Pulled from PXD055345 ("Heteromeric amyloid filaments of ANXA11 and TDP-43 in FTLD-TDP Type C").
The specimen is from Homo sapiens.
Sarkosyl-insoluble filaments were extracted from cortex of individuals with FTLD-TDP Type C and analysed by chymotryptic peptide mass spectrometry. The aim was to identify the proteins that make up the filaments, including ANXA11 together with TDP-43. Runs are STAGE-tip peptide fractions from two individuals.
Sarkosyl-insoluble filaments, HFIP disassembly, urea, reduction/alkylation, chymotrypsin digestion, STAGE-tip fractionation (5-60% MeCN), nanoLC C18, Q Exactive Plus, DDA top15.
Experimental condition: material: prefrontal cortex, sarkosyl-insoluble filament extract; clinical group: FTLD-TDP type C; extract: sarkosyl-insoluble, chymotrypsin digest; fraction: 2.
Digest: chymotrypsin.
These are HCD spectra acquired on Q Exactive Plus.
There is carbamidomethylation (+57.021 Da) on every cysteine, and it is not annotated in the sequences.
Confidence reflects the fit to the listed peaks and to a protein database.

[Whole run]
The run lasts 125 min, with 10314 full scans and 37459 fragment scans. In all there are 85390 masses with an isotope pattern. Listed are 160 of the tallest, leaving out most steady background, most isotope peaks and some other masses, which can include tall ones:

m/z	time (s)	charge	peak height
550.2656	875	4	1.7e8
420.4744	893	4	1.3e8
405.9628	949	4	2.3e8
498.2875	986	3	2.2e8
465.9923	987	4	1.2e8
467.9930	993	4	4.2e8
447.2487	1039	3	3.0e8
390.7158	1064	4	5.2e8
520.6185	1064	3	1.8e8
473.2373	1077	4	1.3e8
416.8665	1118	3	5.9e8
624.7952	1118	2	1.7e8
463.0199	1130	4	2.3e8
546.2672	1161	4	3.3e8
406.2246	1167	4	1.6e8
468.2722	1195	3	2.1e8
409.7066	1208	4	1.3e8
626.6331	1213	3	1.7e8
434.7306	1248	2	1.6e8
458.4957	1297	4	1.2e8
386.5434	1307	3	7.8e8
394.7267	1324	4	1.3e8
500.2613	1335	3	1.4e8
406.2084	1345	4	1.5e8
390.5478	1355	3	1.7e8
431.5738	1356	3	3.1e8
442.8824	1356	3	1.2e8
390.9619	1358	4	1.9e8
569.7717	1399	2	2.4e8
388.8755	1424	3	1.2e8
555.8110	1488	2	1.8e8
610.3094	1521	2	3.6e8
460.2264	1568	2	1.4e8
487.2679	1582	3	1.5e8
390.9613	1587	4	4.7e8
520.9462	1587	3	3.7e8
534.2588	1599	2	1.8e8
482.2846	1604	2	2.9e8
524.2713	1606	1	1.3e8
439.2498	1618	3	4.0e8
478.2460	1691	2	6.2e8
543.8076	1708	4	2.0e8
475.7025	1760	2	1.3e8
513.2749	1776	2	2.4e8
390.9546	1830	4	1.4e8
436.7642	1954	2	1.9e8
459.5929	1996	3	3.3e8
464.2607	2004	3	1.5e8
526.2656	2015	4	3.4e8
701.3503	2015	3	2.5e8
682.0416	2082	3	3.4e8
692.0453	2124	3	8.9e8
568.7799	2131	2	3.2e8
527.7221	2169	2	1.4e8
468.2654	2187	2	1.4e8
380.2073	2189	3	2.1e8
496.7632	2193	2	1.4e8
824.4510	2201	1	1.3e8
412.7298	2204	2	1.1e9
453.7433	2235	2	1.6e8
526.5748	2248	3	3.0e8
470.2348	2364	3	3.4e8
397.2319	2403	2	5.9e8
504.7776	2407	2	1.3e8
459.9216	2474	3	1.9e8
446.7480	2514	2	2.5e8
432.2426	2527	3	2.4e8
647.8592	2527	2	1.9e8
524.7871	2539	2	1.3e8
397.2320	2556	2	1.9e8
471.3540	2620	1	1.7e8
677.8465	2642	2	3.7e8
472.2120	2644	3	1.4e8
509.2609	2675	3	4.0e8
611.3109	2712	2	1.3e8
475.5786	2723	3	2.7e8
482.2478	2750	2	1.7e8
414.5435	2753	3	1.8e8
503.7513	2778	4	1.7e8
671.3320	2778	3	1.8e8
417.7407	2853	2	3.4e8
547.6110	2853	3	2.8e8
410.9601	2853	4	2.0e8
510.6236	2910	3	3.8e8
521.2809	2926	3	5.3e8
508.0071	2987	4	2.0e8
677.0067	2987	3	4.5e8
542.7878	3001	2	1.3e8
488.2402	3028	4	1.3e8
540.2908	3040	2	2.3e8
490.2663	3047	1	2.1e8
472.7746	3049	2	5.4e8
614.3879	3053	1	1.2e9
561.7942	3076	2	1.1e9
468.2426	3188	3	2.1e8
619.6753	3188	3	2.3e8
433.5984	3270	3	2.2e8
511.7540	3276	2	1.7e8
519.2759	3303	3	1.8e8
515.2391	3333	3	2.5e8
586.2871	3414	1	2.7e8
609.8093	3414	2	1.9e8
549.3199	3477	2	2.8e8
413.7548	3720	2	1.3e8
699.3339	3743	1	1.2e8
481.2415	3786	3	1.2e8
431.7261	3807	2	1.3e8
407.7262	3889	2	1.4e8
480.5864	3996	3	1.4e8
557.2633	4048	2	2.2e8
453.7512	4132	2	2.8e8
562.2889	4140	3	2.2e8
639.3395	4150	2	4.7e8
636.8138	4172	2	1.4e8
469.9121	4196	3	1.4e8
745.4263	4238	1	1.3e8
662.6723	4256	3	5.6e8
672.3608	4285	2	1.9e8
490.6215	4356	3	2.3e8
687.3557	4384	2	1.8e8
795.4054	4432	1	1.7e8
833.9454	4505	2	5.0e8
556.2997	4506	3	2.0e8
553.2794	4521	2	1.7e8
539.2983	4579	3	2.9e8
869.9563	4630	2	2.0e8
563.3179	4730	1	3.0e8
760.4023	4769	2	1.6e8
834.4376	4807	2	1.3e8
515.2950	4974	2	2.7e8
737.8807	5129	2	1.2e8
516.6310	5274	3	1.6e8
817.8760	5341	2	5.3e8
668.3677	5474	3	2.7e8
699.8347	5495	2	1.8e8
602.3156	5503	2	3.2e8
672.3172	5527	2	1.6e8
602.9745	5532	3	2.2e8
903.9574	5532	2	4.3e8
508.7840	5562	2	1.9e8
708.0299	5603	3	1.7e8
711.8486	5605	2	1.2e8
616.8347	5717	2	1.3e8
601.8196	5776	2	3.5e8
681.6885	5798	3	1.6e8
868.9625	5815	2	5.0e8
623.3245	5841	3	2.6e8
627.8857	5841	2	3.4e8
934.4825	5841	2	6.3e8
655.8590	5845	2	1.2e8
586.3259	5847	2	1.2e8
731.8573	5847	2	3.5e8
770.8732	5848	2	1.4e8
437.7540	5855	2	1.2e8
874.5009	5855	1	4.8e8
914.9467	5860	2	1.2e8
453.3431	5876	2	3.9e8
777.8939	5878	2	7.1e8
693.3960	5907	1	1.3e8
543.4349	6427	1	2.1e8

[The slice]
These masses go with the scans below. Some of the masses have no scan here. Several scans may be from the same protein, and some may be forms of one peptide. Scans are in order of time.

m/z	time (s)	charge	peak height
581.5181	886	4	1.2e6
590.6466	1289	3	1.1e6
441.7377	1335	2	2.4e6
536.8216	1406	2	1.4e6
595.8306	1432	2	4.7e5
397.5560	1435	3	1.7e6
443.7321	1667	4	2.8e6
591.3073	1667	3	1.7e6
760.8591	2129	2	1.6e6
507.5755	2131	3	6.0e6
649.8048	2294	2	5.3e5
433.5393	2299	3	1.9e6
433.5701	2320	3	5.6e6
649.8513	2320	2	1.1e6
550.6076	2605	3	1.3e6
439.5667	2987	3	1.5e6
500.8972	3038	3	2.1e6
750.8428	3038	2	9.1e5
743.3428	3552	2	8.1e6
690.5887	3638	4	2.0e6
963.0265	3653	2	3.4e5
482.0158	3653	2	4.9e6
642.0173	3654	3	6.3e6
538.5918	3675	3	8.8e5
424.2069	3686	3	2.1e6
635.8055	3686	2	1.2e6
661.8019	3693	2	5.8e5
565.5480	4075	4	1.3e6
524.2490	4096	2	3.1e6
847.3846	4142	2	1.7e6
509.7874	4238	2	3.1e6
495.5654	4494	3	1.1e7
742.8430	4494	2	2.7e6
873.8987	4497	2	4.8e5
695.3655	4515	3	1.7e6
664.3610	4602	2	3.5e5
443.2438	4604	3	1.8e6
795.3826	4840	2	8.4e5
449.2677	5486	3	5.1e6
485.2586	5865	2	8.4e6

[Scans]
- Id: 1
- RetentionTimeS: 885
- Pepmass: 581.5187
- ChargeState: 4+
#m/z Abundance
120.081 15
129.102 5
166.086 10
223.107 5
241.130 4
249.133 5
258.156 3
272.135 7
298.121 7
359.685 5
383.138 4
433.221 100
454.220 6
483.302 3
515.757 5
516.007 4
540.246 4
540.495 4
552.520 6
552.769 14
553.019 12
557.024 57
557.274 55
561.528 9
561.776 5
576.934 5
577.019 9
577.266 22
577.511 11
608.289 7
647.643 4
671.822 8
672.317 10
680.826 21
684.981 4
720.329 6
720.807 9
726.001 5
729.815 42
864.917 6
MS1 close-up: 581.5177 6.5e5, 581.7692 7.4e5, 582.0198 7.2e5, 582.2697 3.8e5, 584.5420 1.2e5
Top hit: RDRS(ph)PHRSSPSDTRPKCGF
Conf.: 65%
Other contenders: RDRSPHRSS(ph)PSDTRPKCGF - 15%; RDRSPHRS(ph)SPSDTRPKCGF - 5%; something else - 15%
Localization is not certain.
Identified fragments, taking the likeliest candidate:
120.081,Imm-F
166.086,y1
223.107,y2
249.133,b4-H3PO4²⁺
258.156,int. TR
272.135,b2
298.121,b4²⁺
383.138,y3
433.221,y7²⁺
483.302,int. TRPK
557.024,precursor-H3PO4⁴⁺
557.274,precursor-H3PO4⁴⁺ isotope
577.019,precursor-H2O⁴⁺
577.266,precursor-NH3⁴⁺
577.511,precursor-NH3⁴⁺ isotope
608.289,y5
647.643,b16³⁺
680.826,b12-H3PO4²⁺
720.807,b12-H2O²⁺
729.815,b12²⁺
864.917,y15²⁺

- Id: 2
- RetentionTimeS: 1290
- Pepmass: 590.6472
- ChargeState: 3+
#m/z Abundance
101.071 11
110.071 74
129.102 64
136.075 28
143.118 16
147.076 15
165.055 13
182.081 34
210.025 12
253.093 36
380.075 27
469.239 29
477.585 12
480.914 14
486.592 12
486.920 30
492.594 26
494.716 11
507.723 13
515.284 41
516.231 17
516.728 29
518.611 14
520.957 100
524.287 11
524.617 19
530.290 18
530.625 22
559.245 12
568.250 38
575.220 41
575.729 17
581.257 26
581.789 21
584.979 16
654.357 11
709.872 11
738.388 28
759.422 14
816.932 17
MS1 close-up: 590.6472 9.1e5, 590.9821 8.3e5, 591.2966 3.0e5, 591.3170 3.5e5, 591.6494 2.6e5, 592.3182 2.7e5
Top hit: HDKAQIREKPSQGIY
Conf.: 90%
Identified fragments:
101.071,Imm-Q
110.071,Imm-H
136.075,Imm-Y
182.081,y1
253.093,b2
584.979,precursor-NH3³⁺
709.872,b12²⁺
738.388,b13²⁺
759.422,y13²⁺
816.932,y14²⁺

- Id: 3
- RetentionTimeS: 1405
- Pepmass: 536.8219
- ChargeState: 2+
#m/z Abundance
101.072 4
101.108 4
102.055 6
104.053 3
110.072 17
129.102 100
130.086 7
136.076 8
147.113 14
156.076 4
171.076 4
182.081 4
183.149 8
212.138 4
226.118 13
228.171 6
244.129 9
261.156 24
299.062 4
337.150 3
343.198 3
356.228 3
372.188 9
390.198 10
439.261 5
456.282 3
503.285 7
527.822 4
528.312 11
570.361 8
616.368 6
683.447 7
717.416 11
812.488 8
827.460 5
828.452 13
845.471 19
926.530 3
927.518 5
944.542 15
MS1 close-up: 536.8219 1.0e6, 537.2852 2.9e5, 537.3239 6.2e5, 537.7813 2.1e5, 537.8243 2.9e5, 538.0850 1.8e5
Top hit: KVQTLIENK
Conf.: 99%
Identified fragments:
101.072,Imm-Q
101.108,a1
102.055,Imm-E
129.102,y1-H2O
130.086,y1-NH3
147.113,y1
228.171,b2
244.129,y2-NH3
261.156,y2
343.198,int. QTL
356.228,b3
372.188,y3-H2O
390.198,y3
456.282,int. QTLI
503.285,y4
528.312,precursor-NH3²⁺
570.361,b5
616.368,y5
683.447,b6
717.416,y6
812.488,b7
827.460,y7-H2O
828.452,y7-NH3
845.471,y7
926.530,b8
927.518,y8-NH3
944.542,y8

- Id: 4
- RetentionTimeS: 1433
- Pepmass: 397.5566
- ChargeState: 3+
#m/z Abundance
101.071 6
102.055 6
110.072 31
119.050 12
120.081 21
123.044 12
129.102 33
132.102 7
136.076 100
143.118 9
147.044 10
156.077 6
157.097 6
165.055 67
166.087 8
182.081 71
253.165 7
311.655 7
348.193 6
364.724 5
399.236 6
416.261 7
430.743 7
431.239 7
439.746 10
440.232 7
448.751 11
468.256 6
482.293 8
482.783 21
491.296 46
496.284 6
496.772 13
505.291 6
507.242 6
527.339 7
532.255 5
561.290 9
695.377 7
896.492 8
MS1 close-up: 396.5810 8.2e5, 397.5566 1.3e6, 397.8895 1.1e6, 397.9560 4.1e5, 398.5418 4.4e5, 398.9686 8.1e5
Top hit: IREKPSQGIY
Conf.: 85%
Other contenders: something else - 15%
Identified fragments:
101.071,Imm-Q
102.055,Imm-E
136.076,Imm-Y
182.081,y1
253.165,b2-NH3
399.236,b3
439.746,b8-H2O²⁺
440.232,b8-NH3²⁺
448.751,b8²⁺
496.284,b9-H2O²⁺
496.772,b9-NH3²⁺
505.291,b9²⁺
527.339,b4
896.492,b8

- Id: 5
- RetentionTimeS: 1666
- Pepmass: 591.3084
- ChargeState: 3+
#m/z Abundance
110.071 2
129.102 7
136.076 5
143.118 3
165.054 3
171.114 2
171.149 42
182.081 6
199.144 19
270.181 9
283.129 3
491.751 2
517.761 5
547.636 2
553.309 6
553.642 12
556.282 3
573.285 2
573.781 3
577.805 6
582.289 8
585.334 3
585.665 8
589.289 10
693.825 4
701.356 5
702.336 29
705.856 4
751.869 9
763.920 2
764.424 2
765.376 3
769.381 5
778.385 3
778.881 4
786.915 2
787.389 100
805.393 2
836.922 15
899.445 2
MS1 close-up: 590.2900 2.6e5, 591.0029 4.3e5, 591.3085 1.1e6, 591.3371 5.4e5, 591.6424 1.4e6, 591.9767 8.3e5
Top hit: VVAVPEHRDRSAATTY
Conf.: 99%
Identified fragments:
110.071,Imm-H
136.076,Imm-Y
143.118,int. VA-CO
171.114,int. VA
171.149,a2
182.081,y1
199.144,b2
270.181,b3
283.129,y2
589.289,y10²⁺
693.825,y12-NH3²⁺
702.336,y12²⁺
751.869,y13²⁺
769.381,y7
778.385,y14-H2O²⁺
778.881,y14-NH3²⁺
786.915,b15-H2O²⁺
787.389,y14²⁺
836.922,y15²⁺

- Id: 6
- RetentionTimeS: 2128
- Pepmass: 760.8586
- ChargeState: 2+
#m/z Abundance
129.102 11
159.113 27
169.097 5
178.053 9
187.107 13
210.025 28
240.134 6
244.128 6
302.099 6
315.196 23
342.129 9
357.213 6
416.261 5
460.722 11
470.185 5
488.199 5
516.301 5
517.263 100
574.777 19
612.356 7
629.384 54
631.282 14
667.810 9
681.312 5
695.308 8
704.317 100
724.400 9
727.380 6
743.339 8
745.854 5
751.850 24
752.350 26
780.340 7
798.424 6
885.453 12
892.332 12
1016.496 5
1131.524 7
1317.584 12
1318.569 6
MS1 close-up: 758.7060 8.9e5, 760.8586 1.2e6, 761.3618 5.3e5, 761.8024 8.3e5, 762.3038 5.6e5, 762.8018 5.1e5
Top hit: SVGEDMSADGRRQL
Conf.: 99%
Identified fragments:
159.113,a2
169.097,b2-H2O
187.107,b2
244.128,b3
302.099,int. GED
416.261,y3
470.185,b5-H2O
488.199,b5
517.263,y9²⁺
574.777,y10²⁺
612.356,y5-NH3
629.384,y5
631.282,b12²⁺
667.810,y12²⁺
695.308,b13²⁺
727.380,y6-NH3
751.850,precursor-H2O²⁺
752.350,precursor-NH3²⁺
798.424,y7-NH3
885.453,y8-NH3
892.332,b9
1016.496,y9-NH3
1131.524,y10-NH3
1317.584,y12-NH3

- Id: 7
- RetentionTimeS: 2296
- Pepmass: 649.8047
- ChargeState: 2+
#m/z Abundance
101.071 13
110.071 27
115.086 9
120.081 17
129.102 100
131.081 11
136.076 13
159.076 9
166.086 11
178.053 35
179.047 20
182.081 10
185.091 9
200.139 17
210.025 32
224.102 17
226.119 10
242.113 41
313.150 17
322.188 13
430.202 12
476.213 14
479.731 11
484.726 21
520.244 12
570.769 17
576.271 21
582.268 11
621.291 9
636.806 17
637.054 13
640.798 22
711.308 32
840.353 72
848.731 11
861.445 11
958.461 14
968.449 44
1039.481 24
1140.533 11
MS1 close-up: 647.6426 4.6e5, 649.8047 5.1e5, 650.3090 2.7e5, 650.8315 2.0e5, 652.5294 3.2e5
Top hit: GTTAKEEMERF
Conf.: 99%
Identified fragments:
120.081,Imm-F
131.081,a2
159.076,b2
166.086,y1
200.139,int. AK
242.113,b3-H2O
313.150,b4-H2O
322.188,y2
476.213,y7-NH3²⁺
484.726,y7²⁺
520.244,y8²⁺
570.769,y9²⁺
582.268,y4
621.291,y10²⁺
640.798,precursor-H2O²⁺
711.308,y5
840.353,y6
968.449,y7
1039.481,y8
1140.533,y9

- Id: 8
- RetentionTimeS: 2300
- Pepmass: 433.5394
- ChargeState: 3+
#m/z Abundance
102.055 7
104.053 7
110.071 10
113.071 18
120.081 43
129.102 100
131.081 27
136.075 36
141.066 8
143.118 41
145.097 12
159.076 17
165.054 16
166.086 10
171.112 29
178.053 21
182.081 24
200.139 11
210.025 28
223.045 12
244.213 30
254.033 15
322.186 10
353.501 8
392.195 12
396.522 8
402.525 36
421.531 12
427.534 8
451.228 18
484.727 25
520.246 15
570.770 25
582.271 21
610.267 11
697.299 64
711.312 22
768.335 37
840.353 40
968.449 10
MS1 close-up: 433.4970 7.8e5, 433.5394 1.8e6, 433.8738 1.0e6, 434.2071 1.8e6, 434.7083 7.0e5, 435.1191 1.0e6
The same neutral mass as scan 7, in a different charge state and at about the same time. Recurring here: that scan's y2, y4, y5, y6, y7, y7²⁺, y8²⁺ and y9²⁺.
Top hit: GTTAKEEMERF
Conf.: 99%
Identified fragments:
102.055,Imm-E
104.053,Imm-M
120.081,Imm-F
131.081,a2
141.066,b2-H2O
159.076,b2
166.086,y1
322.186,y2
427.534,precursor-H2O³⁺
451.228,y3
484.727,y7²⁺
520.246,y8²⁺
570.770,y9²⁺
582.271,y4
711.312,y5
840.353,y6
968.449,y7

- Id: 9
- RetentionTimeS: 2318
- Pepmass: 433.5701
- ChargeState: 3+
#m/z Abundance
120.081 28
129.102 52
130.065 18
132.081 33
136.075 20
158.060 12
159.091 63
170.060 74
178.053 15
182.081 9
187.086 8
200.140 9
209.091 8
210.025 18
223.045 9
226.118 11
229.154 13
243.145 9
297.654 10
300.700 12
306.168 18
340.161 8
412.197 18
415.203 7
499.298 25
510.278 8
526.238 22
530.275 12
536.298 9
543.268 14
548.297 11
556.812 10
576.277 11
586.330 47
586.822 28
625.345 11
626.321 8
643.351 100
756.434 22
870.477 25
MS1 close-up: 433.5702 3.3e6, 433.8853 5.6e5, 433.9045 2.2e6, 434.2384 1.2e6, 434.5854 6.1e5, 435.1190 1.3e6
Top hit: WNKNIGSNRPL
Conf.: 99%
Identified fragments:
159.091,Imm-W
229.154,y2
243.145,int. NK
412.197,b3-NH3
415.203,int. GSNR
499.298,y4
526.238,b4-NH3
543.268,b4
548.297,y10-NH3²⁺
556.812,y10²⁺
586.330,y5
625.345,y6-H2O
626.321,y6-NH3
643.351,y6
756.434,y7
870.477,y8

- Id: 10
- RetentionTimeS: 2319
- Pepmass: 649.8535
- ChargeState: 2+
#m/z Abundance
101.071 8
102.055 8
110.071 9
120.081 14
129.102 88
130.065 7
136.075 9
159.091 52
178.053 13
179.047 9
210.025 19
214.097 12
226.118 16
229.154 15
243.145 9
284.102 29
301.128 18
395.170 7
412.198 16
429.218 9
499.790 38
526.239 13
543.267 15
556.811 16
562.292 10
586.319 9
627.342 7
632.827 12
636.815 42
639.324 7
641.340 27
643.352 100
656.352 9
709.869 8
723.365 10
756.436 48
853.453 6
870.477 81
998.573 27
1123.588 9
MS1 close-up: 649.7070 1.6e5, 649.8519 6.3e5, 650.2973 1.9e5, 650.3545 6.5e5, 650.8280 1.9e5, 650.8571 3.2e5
Same neutral mass as scan 9, at another charge and at about the same time. The peaks in common include scan 9's b4, y2, y6, y7, y8 and y10²⁺.
Top hit: WNKNIGSNRPL
Conf.: 99%
Identified fragments:
159.091,Imm-W
229.154,y2
243.145,int. NK
284.102,b2-NH3
301.128,b2
412.198,b3-NH3
499.790,y9²⁺
526.239,b4-NH3
543.267,b4
556.811,y10²⁺
639.324,b5-NH3
641.340,precursor-NH3²⁺
643.352,y6
656.352,b5
756.436,y7
853.453,y8-NH3
870.477,y8
998.573,y9

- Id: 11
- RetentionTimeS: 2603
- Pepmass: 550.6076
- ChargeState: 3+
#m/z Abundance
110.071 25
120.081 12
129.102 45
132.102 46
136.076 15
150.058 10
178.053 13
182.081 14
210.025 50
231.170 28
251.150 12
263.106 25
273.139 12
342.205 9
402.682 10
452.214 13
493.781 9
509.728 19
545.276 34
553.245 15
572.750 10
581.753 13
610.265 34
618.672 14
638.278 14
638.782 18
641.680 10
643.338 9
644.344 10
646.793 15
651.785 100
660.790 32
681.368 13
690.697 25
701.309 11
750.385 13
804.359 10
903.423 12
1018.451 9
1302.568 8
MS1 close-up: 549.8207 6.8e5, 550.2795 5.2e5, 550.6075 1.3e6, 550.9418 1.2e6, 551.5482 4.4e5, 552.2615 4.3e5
Top hit: LHCHQQVDSGGTVVL
Conf.: 99%
Identified fragments:
110.071,Imm-H
132.102,y1
231.170,y2
251.150,b2
402.682,b6²⁺
452.214,b7²⁺
509.728,b8²⁺
553.245,b9²⁺
572.750,b10-H2O²⁺
581.753,b10²⁺
610.265,b11²⁺
651.785,b12-H2O²⁺
660.790,b12²⁺
804.359,b6
903.423,b7
1018.451,b8
1302.568,b12-H2O

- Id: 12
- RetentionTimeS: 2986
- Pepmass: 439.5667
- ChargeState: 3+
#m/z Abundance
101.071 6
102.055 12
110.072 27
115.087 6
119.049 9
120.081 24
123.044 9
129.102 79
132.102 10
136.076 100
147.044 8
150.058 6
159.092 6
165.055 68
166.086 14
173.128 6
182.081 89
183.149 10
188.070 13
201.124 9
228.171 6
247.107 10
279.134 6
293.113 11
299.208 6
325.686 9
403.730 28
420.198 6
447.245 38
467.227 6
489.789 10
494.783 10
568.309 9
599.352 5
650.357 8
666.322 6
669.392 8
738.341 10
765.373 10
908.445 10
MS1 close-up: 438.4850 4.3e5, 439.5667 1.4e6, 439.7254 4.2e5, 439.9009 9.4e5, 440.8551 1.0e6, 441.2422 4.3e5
Top hit: KVAVN(deam)GVHSLEY
Conf.: 90%
Identified fragments:
102.055,Imm-E
110.072,Imm-H
136.076,Imm-Y
173.128,int. SL-CO
182.081,y1
201.124,int. SL
228.171,b2
293.113,y2-H2O
299.208,b3
403.730,b8²⁺
447.245,b9²⁺
467.227,int. HSLE
494.783,b10-H2O²⁺
568.309,b11²⁺
669.392,b7

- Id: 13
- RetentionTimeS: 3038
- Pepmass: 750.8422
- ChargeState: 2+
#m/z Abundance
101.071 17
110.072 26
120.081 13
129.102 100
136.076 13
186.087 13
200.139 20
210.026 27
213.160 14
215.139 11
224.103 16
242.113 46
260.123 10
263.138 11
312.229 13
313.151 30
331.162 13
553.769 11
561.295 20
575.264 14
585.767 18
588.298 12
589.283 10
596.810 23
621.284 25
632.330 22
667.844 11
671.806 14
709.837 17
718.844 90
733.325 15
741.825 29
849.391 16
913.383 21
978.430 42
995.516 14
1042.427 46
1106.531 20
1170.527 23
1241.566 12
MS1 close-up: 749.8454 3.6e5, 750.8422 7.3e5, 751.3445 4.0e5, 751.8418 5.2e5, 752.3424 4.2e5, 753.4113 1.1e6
Relative to scan 8, the neutral mass is about 202.07 Da heavier. Moved by the same mass, divided by the ion's charge: scan 8's y5 to 913.383 (y6 here), y6 to 1042.427 (y7 here), y7 to 1170.527 (y8 here), y7²⁺ to 585.767 (y8²⁺ here), y8²⁺ to 621.284 (y9²⁺ here).
Top hit: GTTAKEEM(ox)ERFW
Conf.: 99%
Identified fragments:
120.081,Imm-F
242.113,b3-H2O
260.123,b3
313.151,b4-H2O
331.162,b4
553.769,y8-CH4SO²⁺
575.264,b10²⁺
585.767,y8²⁺
588.298,b6
589.283,y9-CH4SO²⁺
621.284,y9²⁺
671.806,y10²⁺
718.844,precursor-CH4SO²⁺
741.825,precursor-H2O²⁺
849.391,y6-CH4SO
913.383,y6
978.430,y7-CH4SO
1042.427,y7
1106.531,y8-CH4SO
1170.527,y8
1241.566,y9

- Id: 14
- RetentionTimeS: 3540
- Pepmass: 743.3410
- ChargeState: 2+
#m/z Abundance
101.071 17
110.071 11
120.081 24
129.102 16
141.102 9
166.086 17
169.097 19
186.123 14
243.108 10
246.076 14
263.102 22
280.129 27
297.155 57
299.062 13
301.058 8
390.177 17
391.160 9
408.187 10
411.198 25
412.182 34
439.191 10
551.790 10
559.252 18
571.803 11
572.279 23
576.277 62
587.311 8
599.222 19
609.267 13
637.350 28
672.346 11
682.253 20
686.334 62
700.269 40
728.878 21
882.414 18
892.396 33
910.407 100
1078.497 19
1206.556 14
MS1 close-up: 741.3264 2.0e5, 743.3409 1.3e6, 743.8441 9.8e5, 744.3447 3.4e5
Top hit: EATHCTPLPAQNF
Conf.: 99%
Identified fragments:
101.071,Imm-Q
110.071,Imm-H
120.081,Imm-F
141.102,int. PA-CO
166.086,y1
169.097,int. PA
243.108,int. QN
263.102,y2-NH3
280.129,y2
297.155,int. PAQ
390.177,y3-H2O
391.160,y3-NH3
408.187,y3
411.198,a4
439.191,b4
559.252,y5-NH3
576.277,y5
599.222,b5
682.253,b6-H2O
700.269,b6
882.414,a8
892.396,b8-H2O
910.407,b8
1078.497,b10
1206.556,b11

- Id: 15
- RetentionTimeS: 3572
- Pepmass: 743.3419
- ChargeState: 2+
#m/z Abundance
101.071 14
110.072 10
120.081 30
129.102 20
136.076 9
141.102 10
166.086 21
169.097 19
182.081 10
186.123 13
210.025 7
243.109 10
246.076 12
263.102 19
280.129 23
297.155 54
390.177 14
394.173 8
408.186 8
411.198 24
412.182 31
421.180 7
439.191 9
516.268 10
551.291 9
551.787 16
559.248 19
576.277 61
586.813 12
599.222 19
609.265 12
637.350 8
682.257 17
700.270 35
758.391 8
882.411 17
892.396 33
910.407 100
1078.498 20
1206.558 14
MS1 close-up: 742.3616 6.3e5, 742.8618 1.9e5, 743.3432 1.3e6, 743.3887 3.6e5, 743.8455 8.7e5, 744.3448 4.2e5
Same precursor as scan 14. Recurring here: scan 14's b6, b8, b10, b11, y1, y2, y3 and y5.
Top hit: EATHCTPLPAQNF
Conf.: 99%
Identified fragments:
101.071,Imm-Q
110.072,Imm-H
120.081,Imm-F
141.102,int. PA-CO
166.086,y1
169.097,int. PA
243.109,int. QN
263.102,y2-NH3
280.129,y2
297.155,int. PAQ
390.177,y3-H2O
408.186,y3
411.198,a4
421.180,b4-H2O
439.191,b4
559.248,y5-NH3
576.277,y5
599.222,b5
682.257,b6-H2O
700.270,b6
882.411,a8
892.396,b8-H2O
910.407,b8
1078.498,b10
1206.558,b11

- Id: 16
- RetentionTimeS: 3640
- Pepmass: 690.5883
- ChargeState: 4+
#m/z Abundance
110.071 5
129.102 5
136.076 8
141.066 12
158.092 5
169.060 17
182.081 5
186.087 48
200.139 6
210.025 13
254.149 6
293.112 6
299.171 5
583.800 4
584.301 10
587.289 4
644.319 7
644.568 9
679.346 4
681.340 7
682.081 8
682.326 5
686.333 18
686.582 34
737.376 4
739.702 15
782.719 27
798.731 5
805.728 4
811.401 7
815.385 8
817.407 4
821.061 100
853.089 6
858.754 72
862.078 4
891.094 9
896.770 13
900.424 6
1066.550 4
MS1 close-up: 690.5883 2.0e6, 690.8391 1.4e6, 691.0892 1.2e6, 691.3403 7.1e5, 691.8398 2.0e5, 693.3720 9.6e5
Top hit: not identified

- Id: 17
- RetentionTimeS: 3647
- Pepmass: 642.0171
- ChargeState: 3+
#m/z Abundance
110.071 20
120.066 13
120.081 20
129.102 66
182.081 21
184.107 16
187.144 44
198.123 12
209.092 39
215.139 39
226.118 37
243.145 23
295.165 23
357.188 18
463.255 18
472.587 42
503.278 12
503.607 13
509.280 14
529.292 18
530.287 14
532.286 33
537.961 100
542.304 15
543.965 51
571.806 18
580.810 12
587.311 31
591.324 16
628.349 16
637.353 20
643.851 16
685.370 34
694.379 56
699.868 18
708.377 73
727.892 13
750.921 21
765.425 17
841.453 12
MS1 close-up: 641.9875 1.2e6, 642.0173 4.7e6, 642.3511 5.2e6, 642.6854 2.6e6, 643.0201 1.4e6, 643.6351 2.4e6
Top hit: NKNIGSNRPLSPHITIY
Conf.: 90%
Identified fragments:
110.071,Imm-H
182.081,y1
226.118,b2-NH3
243.145,b2
295.165,y2
357.188,b3
463.255,y8-H2O²⁺
509.280,b5-H2O
532.286,int. PLSPH
591.324,b11²⁺
628.349,y5-H2O
699.868,b13-NH3²⁺
708.377,b13²⁺
727.892,y13²⁺
841.453,y15²⁺

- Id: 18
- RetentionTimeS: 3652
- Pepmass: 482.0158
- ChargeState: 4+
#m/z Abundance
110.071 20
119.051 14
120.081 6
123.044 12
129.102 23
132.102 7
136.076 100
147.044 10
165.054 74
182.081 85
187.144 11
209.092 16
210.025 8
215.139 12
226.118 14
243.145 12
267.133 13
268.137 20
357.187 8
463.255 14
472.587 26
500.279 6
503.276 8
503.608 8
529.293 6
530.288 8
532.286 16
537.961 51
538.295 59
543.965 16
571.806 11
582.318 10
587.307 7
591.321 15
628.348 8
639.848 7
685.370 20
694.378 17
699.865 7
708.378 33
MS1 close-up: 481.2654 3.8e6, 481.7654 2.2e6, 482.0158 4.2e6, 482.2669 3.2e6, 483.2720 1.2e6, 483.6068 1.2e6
Top hit: NKNIGSNRPLSPHITIY isolated at M+1
Conf.: 90%
Identified fragments:
110.071,Imm-H
136.076,Imm-Y
182.081,y1
187.144,int. IT-CO
215.139,int. IT
226.118,b2-NH3
243.145,b2
357.187,b3
463.255,y8-H2O²⁺
472.587,b13³⁺
532.286,int. PLSPH
543.965,b15³⁺
582.318,b11-H2O²⁺
591.321,b11²⁺
628.348,y5-H2O
639.848,b12²⁺
699.865,b13-NH3²⁺
708.378,b13²⁺

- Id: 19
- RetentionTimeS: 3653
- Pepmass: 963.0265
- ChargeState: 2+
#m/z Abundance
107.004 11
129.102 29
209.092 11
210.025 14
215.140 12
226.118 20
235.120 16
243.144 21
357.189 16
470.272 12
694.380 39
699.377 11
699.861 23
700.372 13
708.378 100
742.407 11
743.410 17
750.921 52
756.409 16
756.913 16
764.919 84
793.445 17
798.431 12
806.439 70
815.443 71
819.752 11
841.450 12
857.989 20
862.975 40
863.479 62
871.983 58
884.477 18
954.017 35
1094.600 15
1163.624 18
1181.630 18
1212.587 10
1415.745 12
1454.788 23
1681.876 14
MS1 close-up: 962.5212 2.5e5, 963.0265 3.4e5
Top hit: NKNIGSNRPLSPHITIY isolated at M+1
Conf.: 99%
Identified fragments:
215.140,int. IT
226.118,b2-NH3
235.120,int. PH
243.144,b2
357.189,b3
470.272,b4
699.377,y12²⁺
699.861,b13-NH3²⁺
708.378,b13²⁺
743.410,y6
756.409,b14-NH3²⁺
756.913,b14-NH3²⁺ isotope
764.919,b14²⁺
806.439,b15-H2O²⁺
815.443,b15²⁺
841.450,y15²⁺
862.975,b16-H2O²⁺
863.479,b16-NH3²⁺
871.983,b16²⁺
884.477,b8
954.017,precursor-NH3²⁺
1094.600,b10
1163.624,b11-H2O
1181.630,b11
1415.745,b13
1454.788,y13
1681.876,y15

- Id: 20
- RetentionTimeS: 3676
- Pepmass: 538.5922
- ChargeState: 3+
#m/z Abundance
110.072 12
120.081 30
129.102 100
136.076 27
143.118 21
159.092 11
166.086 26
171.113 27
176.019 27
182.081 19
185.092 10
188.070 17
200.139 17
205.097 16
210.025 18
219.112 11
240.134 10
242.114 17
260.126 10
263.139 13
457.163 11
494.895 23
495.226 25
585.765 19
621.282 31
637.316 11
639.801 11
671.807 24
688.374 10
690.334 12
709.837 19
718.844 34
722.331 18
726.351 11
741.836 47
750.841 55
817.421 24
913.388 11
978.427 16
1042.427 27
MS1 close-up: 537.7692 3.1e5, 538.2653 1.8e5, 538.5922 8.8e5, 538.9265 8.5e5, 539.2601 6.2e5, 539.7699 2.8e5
Compared with scan 13, the neutral mass is about 113.08 Da heavier. Shared peaks include that scan's y6, y7, y8²⁺, y9²⁺ and y10²⁺.
Top hit: LGTTAKEEM(ox)ERFW
Conf.: 99%
Identified fragments:
120.081,Imm-F
143.118,a2
159.092,Imm-W
171.113,b2
205.097,y1
242.114,int. GTT-H2O
260.126,int. GTT
585.765,y8²⁺
621.282,y9²⁺
671.807,y10²⁺
690.334,y11-CH4SO²⁺
718.844,y12-CH4SO²⁺
722.331,y11²⁺
741.836,y12-H2O²⁺
750.841,y12²⁺
913.388,y6
978.427,y7-CH4SO
1042.427,y7

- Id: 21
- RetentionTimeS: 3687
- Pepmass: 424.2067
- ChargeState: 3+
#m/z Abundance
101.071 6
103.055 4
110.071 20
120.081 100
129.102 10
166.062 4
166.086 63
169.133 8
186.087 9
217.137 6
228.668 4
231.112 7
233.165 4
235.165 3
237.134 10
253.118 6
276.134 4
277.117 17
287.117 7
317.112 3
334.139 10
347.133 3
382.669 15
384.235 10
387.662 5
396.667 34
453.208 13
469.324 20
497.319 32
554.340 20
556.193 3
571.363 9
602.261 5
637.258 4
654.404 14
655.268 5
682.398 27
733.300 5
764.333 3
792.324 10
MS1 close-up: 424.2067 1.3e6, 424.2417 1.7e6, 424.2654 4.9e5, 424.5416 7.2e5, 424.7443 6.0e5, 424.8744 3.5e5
Top hit: VHEDSSHIISF
Conf.: 99%
Identified fragments:
110.071,Imm-H
120.081,Imm-F
166.086,y1
237.134,b2
253.118,y2
387.662,b7-H2O²⁺
396.667,b7²⁺
453.208,b8²⁺
637.258,b6-H2O
655.268,b6
764.333,a7
792.324,b7

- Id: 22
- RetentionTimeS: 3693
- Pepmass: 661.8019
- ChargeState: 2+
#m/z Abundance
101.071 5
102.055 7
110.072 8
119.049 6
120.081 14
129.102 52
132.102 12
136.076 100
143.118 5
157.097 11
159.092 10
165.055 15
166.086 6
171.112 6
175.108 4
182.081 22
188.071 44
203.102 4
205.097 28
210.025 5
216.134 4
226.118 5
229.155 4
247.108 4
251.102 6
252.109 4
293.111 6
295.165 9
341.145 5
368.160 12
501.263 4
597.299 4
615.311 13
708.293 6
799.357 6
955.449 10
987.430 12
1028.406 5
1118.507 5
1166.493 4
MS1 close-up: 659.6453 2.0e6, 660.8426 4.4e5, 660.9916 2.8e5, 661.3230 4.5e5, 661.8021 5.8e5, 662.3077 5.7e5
Top hit: GVTDKNPAGDYW
Conf.: 90%
Identified fragments:
129.102,a2
136.076,Imm-Y
157.097,b2
159.092,Imm-W
205.097,y1
226.118,int. PAG
341.145,int. PAGD
368.160,y2
501.263,b5
597.299,b6-H2O
615.311,b6
708.293,y6
955.449,b10
1118.507,b11
1166.493,y10

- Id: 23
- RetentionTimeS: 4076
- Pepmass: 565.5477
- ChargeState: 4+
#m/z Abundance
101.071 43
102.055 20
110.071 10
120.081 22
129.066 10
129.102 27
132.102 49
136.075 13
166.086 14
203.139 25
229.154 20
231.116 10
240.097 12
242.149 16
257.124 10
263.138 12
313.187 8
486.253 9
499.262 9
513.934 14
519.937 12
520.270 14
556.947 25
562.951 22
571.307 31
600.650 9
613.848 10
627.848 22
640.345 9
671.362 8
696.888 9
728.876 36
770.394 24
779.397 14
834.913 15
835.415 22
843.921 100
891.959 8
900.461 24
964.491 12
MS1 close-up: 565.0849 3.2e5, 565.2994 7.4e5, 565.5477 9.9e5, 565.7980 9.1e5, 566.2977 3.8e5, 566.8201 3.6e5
Top hit: QRVDKDRSGVISDTELQQAL isolated at M+1
Conf.: 98%
Identified fragments:
101.071,a1
102.055,Imm-E
132.102,y1
203.139,y2
242.149,int. LQ
257.124,int. QQ
313.187,y3-H2O
486.253,b13³⁺
499.262,b4
519.937,b14³⁺
520.270,b14³⁺ isotope
562.951,b15³⁺
571.307,b10²⁺
600.650,b16³⁺
627.848,b11²⁺
671.362,b12²⁺
728.876,b13²⁺
770.394,b14-H2O²⁺
779.397,b14²⁺
834.913,b15-H2O²⁺
835.415,b15-NH3²⁺
843.921,b15²⁺
891.959,b16-NH3²⁺
900.461,b16²⁺
964.491,b17²⁺

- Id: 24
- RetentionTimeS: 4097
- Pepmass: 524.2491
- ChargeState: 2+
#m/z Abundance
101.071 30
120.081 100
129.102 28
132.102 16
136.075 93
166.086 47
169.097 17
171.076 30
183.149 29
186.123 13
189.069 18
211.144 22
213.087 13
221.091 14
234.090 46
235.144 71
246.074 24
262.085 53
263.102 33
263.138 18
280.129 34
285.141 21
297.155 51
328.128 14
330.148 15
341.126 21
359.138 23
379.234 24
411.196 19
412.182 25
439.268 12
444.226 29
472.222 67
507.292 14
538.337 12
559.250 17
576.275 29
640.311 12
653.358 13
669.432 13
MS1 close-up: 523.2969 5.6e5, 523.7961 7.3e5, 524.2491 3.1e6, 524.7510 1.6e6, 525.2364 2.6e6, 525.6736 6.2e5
Compared with scan 14, the neutral mass is about 438.18 Da lighter. Shared peaks include scan 14's y1, y2 and y5. Moved by the same mass: scan 14's b6 to 262.085 (b2 here), b8 to 472.222 (b4 here), b10 to 640.311 (b6 here).
Top hit: CTPLPAQNF
Conf.: 99%
Identified fragments:
101.071,Imm-Q
120.081,Imm-F
166.086,y1
169.097,int. PA
183.149,int. PL-CO
211.144,int. PL
234.090,a2
262.085,b2
263.102,y2-NH3
280.129,y2
297.155,int. PAQ
341.126,b3-H2O
359.138,b3
379.234,int. PLPA
411.196,int. PAQN
444.226,a4
472.222,b4
507.292,int. PLPAQ
559.250,y5-NH3
576.275,y5
640.311,b6

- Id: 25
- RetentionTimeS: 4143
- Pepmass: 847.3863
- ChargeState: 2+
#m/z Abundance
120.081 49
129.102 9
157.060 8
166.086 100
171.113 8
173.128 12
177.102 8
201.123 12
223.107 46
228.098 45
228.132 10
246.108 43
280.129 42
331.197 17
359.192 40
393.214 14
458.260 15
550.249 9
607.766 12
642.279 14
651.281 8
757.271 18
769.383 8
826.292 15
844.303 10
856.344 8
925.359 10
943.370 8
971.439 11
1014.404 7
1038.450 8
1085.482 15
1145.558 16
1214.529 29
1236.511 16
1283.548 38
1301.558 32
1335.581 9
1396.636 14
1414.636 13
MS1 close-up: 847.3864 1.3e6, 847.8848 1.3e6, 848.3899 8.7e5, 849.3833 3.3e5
Top hit: SSALVSSHSDNESLGGF
Conf.: 99%
Identified fragments:
120.081,Imm-F
157.060,b2-H2O
166.086,y1
171.113,int. LG
173.128,int. SL-CO
201.123,int. SL
223.107,y2
228.098,b3-H2O
228.132,int. LGG
246.108,b3
280.129,y3
331.197,a4
359.192,b4
393.214,y4
458.260,b5
607.766,b12²⁺
642.279,b13-H2O²⁺
651.281,b13²⁺
769.383,b8
971.439,b10
1085.482,b11
1214.529,b12
1236.511,y12
1283.548,b13-H2O
1301.558,b13
1335.581,y13
1396.636,b14-H2O
1414.636,b14

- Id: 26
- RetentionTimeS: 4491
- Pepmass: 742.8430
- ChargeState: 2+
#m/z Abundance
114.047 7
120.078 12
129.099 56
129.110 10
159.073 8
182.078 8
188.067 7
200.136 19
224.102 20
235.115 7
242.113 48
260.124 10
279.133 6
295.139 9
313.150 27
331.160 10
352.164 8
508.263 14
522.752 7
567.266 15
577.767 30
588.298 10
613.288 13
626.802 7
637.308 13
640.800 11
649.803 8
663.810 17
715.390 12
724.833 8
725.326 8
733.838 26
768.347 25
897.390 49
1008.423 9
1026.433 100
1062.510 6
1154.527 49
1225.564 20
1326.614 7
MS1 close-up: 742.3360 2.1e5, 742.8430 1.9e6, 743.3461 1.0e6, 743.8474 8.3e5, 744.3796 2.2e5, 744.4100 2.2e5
Compared with scan 13, this peptide measures about 16.00 Da lighter. Shared peaks include scan 13's b3, b4 and b6. Shifted by that mass, divided by the ion's charge: scan 13's b10²⁺ to 567.266, y6 to 897.390, y7 to 1026.433, y8 to 1154.527, y8²⁺ to 577.767.
Top hit: GTTAKEEMERFW
Conf.: 99%
Identified fragments:
120.078,Imm-F
242.113,b3-H2O
260.124,b3
313.150,b4-H2O
331.160,b4
352.164,y2
508.263,y3
567.266,b10²⁺
577.767,y8²⁺
588.298,b6
613.288,y9²⁺
637.308,y4
640.800,b11²⁺
663.810,y10²⁺
733.838,precursor-H2O²⁺
768.347,y5
897.390,y6
1008.423,y7-H2O
1026.433,y7
1154.527,y8
1225.564,y9
1326.614,y10

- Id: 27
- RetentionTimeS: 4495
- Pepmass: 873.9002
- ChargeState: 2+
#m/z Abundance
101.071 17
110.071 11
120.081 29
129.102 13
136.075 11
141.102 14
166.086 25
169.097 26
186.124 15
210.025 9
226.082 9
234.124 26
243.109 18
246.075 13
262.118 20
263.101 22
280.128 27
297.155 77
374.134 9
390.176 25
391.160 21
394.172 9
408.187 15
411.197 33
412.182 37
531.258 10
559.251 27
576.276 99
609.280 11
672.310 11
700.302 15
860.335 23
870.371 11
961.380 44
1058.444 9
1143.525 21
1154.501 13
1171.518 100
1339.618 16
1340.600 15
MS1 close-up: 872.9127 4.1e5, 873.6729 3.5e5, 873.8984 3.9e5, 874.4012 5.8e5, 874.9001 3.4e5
Against scan 15, the neutral mass is about 261.12 Da heavier. Recurring here: scan 15's y1, y2, y3 and y5. Shifted by that mass: scan 15's b4 to 700.302 (b6 here), b5 to 860.335 (b7 here), b6 to 961.380 (b8 here), b8 to 1171.518 (b10 here), b10 to 1339.618 (b12 here).
Top hit: NFEATHCTPLPAQNF
Conf.: 99%
Identified fragments:
101.071,Imm-Q
110.071,Imm-H
120.081,Imm-F
141.102,int. PA-CO
166.086,y1
169.097,int. PA
234.124,a2
243.109,int. QN
262.118,b2
263.101,y2-NH3
280.128,y2
297.155,int. PAQ
374.134,b3-NH3
390.176,y3-H2O
391.160,b3
408.187,y3
411.197,int. PAQN
559.251,y5-NH3
576.276,y5
672.310,a6
700.302,b6
860.335,b7
961.380,b8
1143.525,a10
1154.501,b10-NH3
1171.518,b10
1339.618,b12

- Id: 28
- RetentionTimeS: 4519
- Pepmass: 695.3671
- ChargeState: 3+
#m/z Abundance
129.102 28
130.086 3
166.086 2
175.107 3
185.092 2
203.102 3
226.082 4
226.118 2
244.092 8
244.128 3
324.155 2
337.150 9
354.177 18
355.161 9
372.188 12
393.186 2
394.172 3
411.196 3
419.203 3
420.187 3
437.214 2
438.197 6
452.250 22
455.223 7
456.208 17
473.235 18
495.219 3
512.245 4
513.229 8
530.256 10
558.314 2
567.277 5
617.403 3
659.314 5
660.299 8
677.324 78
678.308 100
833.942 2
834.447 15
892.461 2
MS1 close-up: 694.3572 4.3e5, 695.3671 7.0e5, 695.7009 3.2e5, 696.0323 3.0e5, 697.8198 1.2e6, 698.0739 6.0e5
Top hit: TTVDPDTGVIDRKQPLDTL
Conf.: 60%
Other contenders: something else - 40%
Identified fragments:
175.107,a2
185.092,b2-H2O
203.102,b2
558.314,y5
834.447,y15²⁺

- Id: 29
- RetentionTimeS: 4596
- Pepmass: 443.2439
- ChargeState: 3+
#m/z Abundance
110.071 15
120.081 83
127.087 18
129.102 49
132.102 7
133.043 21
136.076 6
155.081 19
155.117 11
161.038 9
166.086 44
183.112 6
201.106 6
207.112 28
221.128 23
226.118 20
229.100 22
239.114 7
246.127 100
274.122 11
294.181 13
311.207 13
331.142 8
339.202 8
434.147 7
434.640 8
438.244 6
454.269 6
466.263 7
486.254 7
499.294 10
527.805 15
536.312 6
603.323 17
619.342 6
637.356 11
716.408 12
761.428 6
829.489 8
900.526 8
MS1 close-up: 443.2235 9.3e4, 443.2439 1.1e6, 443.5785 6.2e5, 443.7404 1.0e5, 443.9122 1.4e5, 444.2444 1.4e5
Top hit: CLGPALIHTAKF
Conf.: 99%
Identified fragments:
110.071,Imm-H
120.081,Imm-F
127.087,int. GP-CO
133.043,a1
155.081,int. GP
166.086,y1
183.112,y3²⁺
226.118,int. GPA
239.114,int. HT
246.127,a2
274.122,b2
294.181,y2
331.142,b3
339.202,int. LGPA
438.244,int. HTAK
466.263,y4
499.294,y9²⁺
527.805,y10²⁺
603.323,y5
716.408,y6
829.489,y7
900.526,y8

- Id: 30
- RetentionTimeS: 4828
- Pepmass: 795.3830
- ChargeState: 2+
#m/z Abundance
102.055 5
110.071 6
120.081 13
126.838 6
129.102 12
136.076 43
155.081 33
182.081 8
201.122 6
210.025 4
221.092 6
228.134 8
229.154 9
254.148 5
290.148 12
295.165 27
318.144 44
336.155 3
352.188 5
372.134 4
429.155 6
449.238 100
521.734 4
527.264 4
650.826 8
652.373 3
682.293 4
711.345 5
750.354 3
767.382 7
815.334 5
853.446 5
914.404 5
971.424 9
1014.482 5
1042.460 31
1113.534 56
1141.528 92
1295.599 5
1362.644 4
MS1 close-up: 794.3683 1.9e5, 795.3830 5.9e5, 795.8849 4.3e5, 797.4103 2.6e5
Top hit: VQPRDDMEAVPGYL
Conf.: 99%
Identified fragments:
102.055,Imm-E
136.076,Imm-Y
155.081,int. PG
221.092,int. GY
228.134,b2
254.148,int. VPG
295.165,y2
318.144,int. PGY
352.188,y3
449.238,y4
521.734,b9²⁺
711.345,b6
971.424,b8
1042.460,b9
1113.534,a10
1141.528,b10
1295.599,b12
1362.644,y12

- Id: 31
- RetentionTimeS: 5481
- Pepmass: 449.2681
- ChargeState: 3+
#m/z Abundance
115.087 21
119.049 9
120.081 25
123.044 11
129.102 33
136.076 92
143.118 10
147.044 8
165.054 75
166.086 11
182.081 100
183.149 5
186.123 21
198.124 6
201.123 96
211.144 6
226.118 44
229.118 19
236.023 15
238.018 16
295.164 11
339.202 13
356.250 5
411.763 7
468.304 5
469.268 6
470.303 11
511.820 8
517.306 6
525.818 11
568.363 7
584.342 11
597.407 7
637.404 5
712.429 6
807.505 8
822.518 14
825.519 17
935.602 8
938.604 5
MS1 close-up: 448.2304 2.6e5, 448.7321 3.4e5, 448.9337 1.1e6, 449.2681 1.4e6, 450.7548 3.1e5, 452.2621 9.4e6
Top hit: DLGKGLKIPQLY isolated at M+1
Conf.: 99%
Identified fragments:
136.076,Imm-Y
182.081,y1
183.149,int. IP-CO
186.123,int. GK
198.124,int. PQ-CO
201.123,a2
211.144,int. IP
226.118,int. PQ
229.118,b2
295.164,y2
339.202,int. IPQ
517.306,b10-NH3²⁺
525.818,b10²⁺
584.342,b6
712.429,b7
807.505,b8-H2O
825.519,b8

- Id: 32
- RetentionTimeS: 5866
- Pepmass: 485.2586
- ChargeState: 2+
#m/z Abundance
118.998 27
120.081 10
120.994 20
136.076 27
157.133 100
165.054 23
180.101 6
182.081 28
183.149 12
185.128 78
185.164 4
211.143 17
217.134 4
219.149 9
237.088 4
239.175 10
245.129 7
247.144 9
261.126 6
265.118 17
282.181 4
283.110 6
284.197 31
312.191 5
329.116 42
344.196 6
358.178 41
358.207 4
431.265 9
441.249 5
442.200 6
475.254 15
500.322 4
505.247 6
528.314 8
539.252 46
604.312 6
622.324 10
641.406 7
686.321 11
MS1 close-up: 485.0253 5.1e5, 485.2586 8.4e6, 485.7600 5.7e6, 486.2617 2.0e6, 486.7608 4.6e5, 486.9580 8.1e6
Top hit: ALVFPLM(ox)Y
Conf.: 99%
Identified fragments:
120.081,Imm-F
136.076,Imm-Y
157.133,a2
182.081,y1
183.149,int. PL-CO
185.128,b2
211.143,int. PL
217.134,int. FP-CO
219.149,int. VF-CO
245.129,int. FP
247.144,int. VF
261.126,int. LM(ox)
265.118,y2-CH4SO
284.197,b3
329.116,y2
344.196,int. VFP
358.178,int. PLM(ox)
431.265,b4
442.200,y3
475.254,y4-CH4SO
500.322,a5
505.247,int. FPLM(ox)
528.314,b5
539.252,y4
622.324,y5-CH4SO
641.406,b6
686.321,y5

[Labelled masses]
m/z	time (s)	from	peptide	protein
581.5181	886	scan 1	RDRS(ph)PHRSSPSDTRPKCGF (site uncertain)	PHF6
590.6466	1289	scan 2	HDKAQIREKPSQGIY	PHF6
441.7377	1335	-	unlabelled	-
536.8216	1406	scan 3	KVQTLIENK	SGSM1
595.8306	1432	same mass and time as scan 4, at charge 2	IREKPSQGIY	PHF6
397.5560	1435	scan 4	IREKPSQGIY	PHF6
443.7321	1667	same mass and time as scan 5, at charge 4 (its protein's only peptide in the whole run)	VVAVPEHRDRSAATTY	PAFAH2 (rests on one peptide)
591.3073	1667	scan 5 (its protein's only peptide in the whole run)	VVAVPEHRDRSAATTY	PAFAH2 (rests on one peptide)
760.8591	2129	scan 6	SVGEDMSADGRRQL	ABHD16A
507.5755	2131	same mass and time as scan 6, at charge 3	SVGEDMSADGRRQL	ABHD16A
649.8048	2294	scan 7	GTTAKEEMERF	SDHC
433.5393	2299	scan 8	GTTAKEEMERF	SDHC
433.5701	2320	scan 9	WNKNIGSNRPL	SDHC
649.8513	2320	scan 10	WNKNIGSNRPL	SDHC
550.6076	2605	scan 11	LHCHQQVDSGGTVVL	SGSM1
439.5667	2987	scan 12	KVAVN(deam)GVHSLEY	LGALS8
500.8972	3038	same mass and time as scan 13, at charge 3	GTTAKEEM(ox)ERFW	SDHC
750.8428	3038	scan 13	GTTAKEEM(ox)ERFW	SDHC
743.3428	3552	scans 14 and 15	EATHCTPLPAQNF	ABHD16A
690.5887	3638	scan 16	unlabelled	-
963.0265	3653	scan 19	NKNIGSNRPLSPHITIY isolated at M+1	SDHC
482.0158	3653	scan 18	NKNIGSNRPLSPHITIY isolated at M+1	SDHC
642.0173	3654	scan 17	NKNIGSNRPLSPHITIY	SDHC
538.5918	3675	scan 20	LGTTAKEEM(ox)ERFW	SDHC
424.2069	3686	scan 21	VHEDSSHIISF	SGSM1
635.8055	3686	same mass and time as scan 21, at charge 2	VHEDSSHIISF	SGSM1
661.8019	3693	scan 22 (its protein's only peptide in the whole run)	GVTDKNPAGDYW	TECPR2 (rests on one peptide)
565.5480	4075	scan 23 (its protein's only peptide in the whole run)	QRVDKDRSGVISDTELQQAL isolated at M+1	PDCD6 (rests on one peptide)
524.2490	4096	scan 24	CTPLPAQNF	ABHD16A
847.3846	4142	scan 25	SSALVSSHSDNESLGGF	PHF6
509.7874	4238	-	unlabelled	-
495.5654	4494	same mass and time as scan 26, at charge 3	GTTAKEEMERFW	SDHC
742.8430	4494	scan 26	GTTAKEEMERFW	SDHC
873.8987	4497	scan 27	NFEATHCTPLPAQNF	ABHD16A
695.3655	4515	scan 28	TTVDPDTGVIDRKQPLDTL (uncertain)	MTARC2, if the peptide is right
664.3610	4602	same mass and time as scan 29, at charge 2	CLGPALIHTAKF	SDHC
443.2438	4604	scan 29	CLGPALIHTAKF	SDHC
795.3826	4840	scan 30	VQPRDDMEAVPGYL	SGSM1
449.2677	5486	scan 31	DLGKGLKIPQLY isolated at M+1	SDHC
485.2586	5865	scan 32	ALVFPLM(ox)Y	SDHC

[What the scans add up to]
- Scans 1, 2, 4 and 25: 4 peptides of PHD finger protein 6 (PHF6, Q8IWS0). These scans cover residues 49-65, 110-124 and 196-214 of its 365 residues.
- Scans 3, 11, 21 and 30: 4 peptides of Small G protein signaling modulator 1 (SGSM1, Q2NKQ1). These scans cover residues 35-45, 265-278, 326-340 and 1140-1148 of its 1148 residues.
- Scans 6, 14, 15, 24 and 27: 4 peptides of Phosphatidylserine lipase ABHD16A (ABHD16A, O95870). These scans cover residues 514-527 and 538-552 of its 558 residues.
- Scans 7, 8, 9, 10, 13, 17, 18, 19, 20, 26, 29, 31 and 32: 8 peptides of Succinate dehydrogenase cytochrome b560 subunit, mitochondrial (SDHC, Q99643). These scans cover residues 30-59, 107-126 and 138-149 of its 169 residues.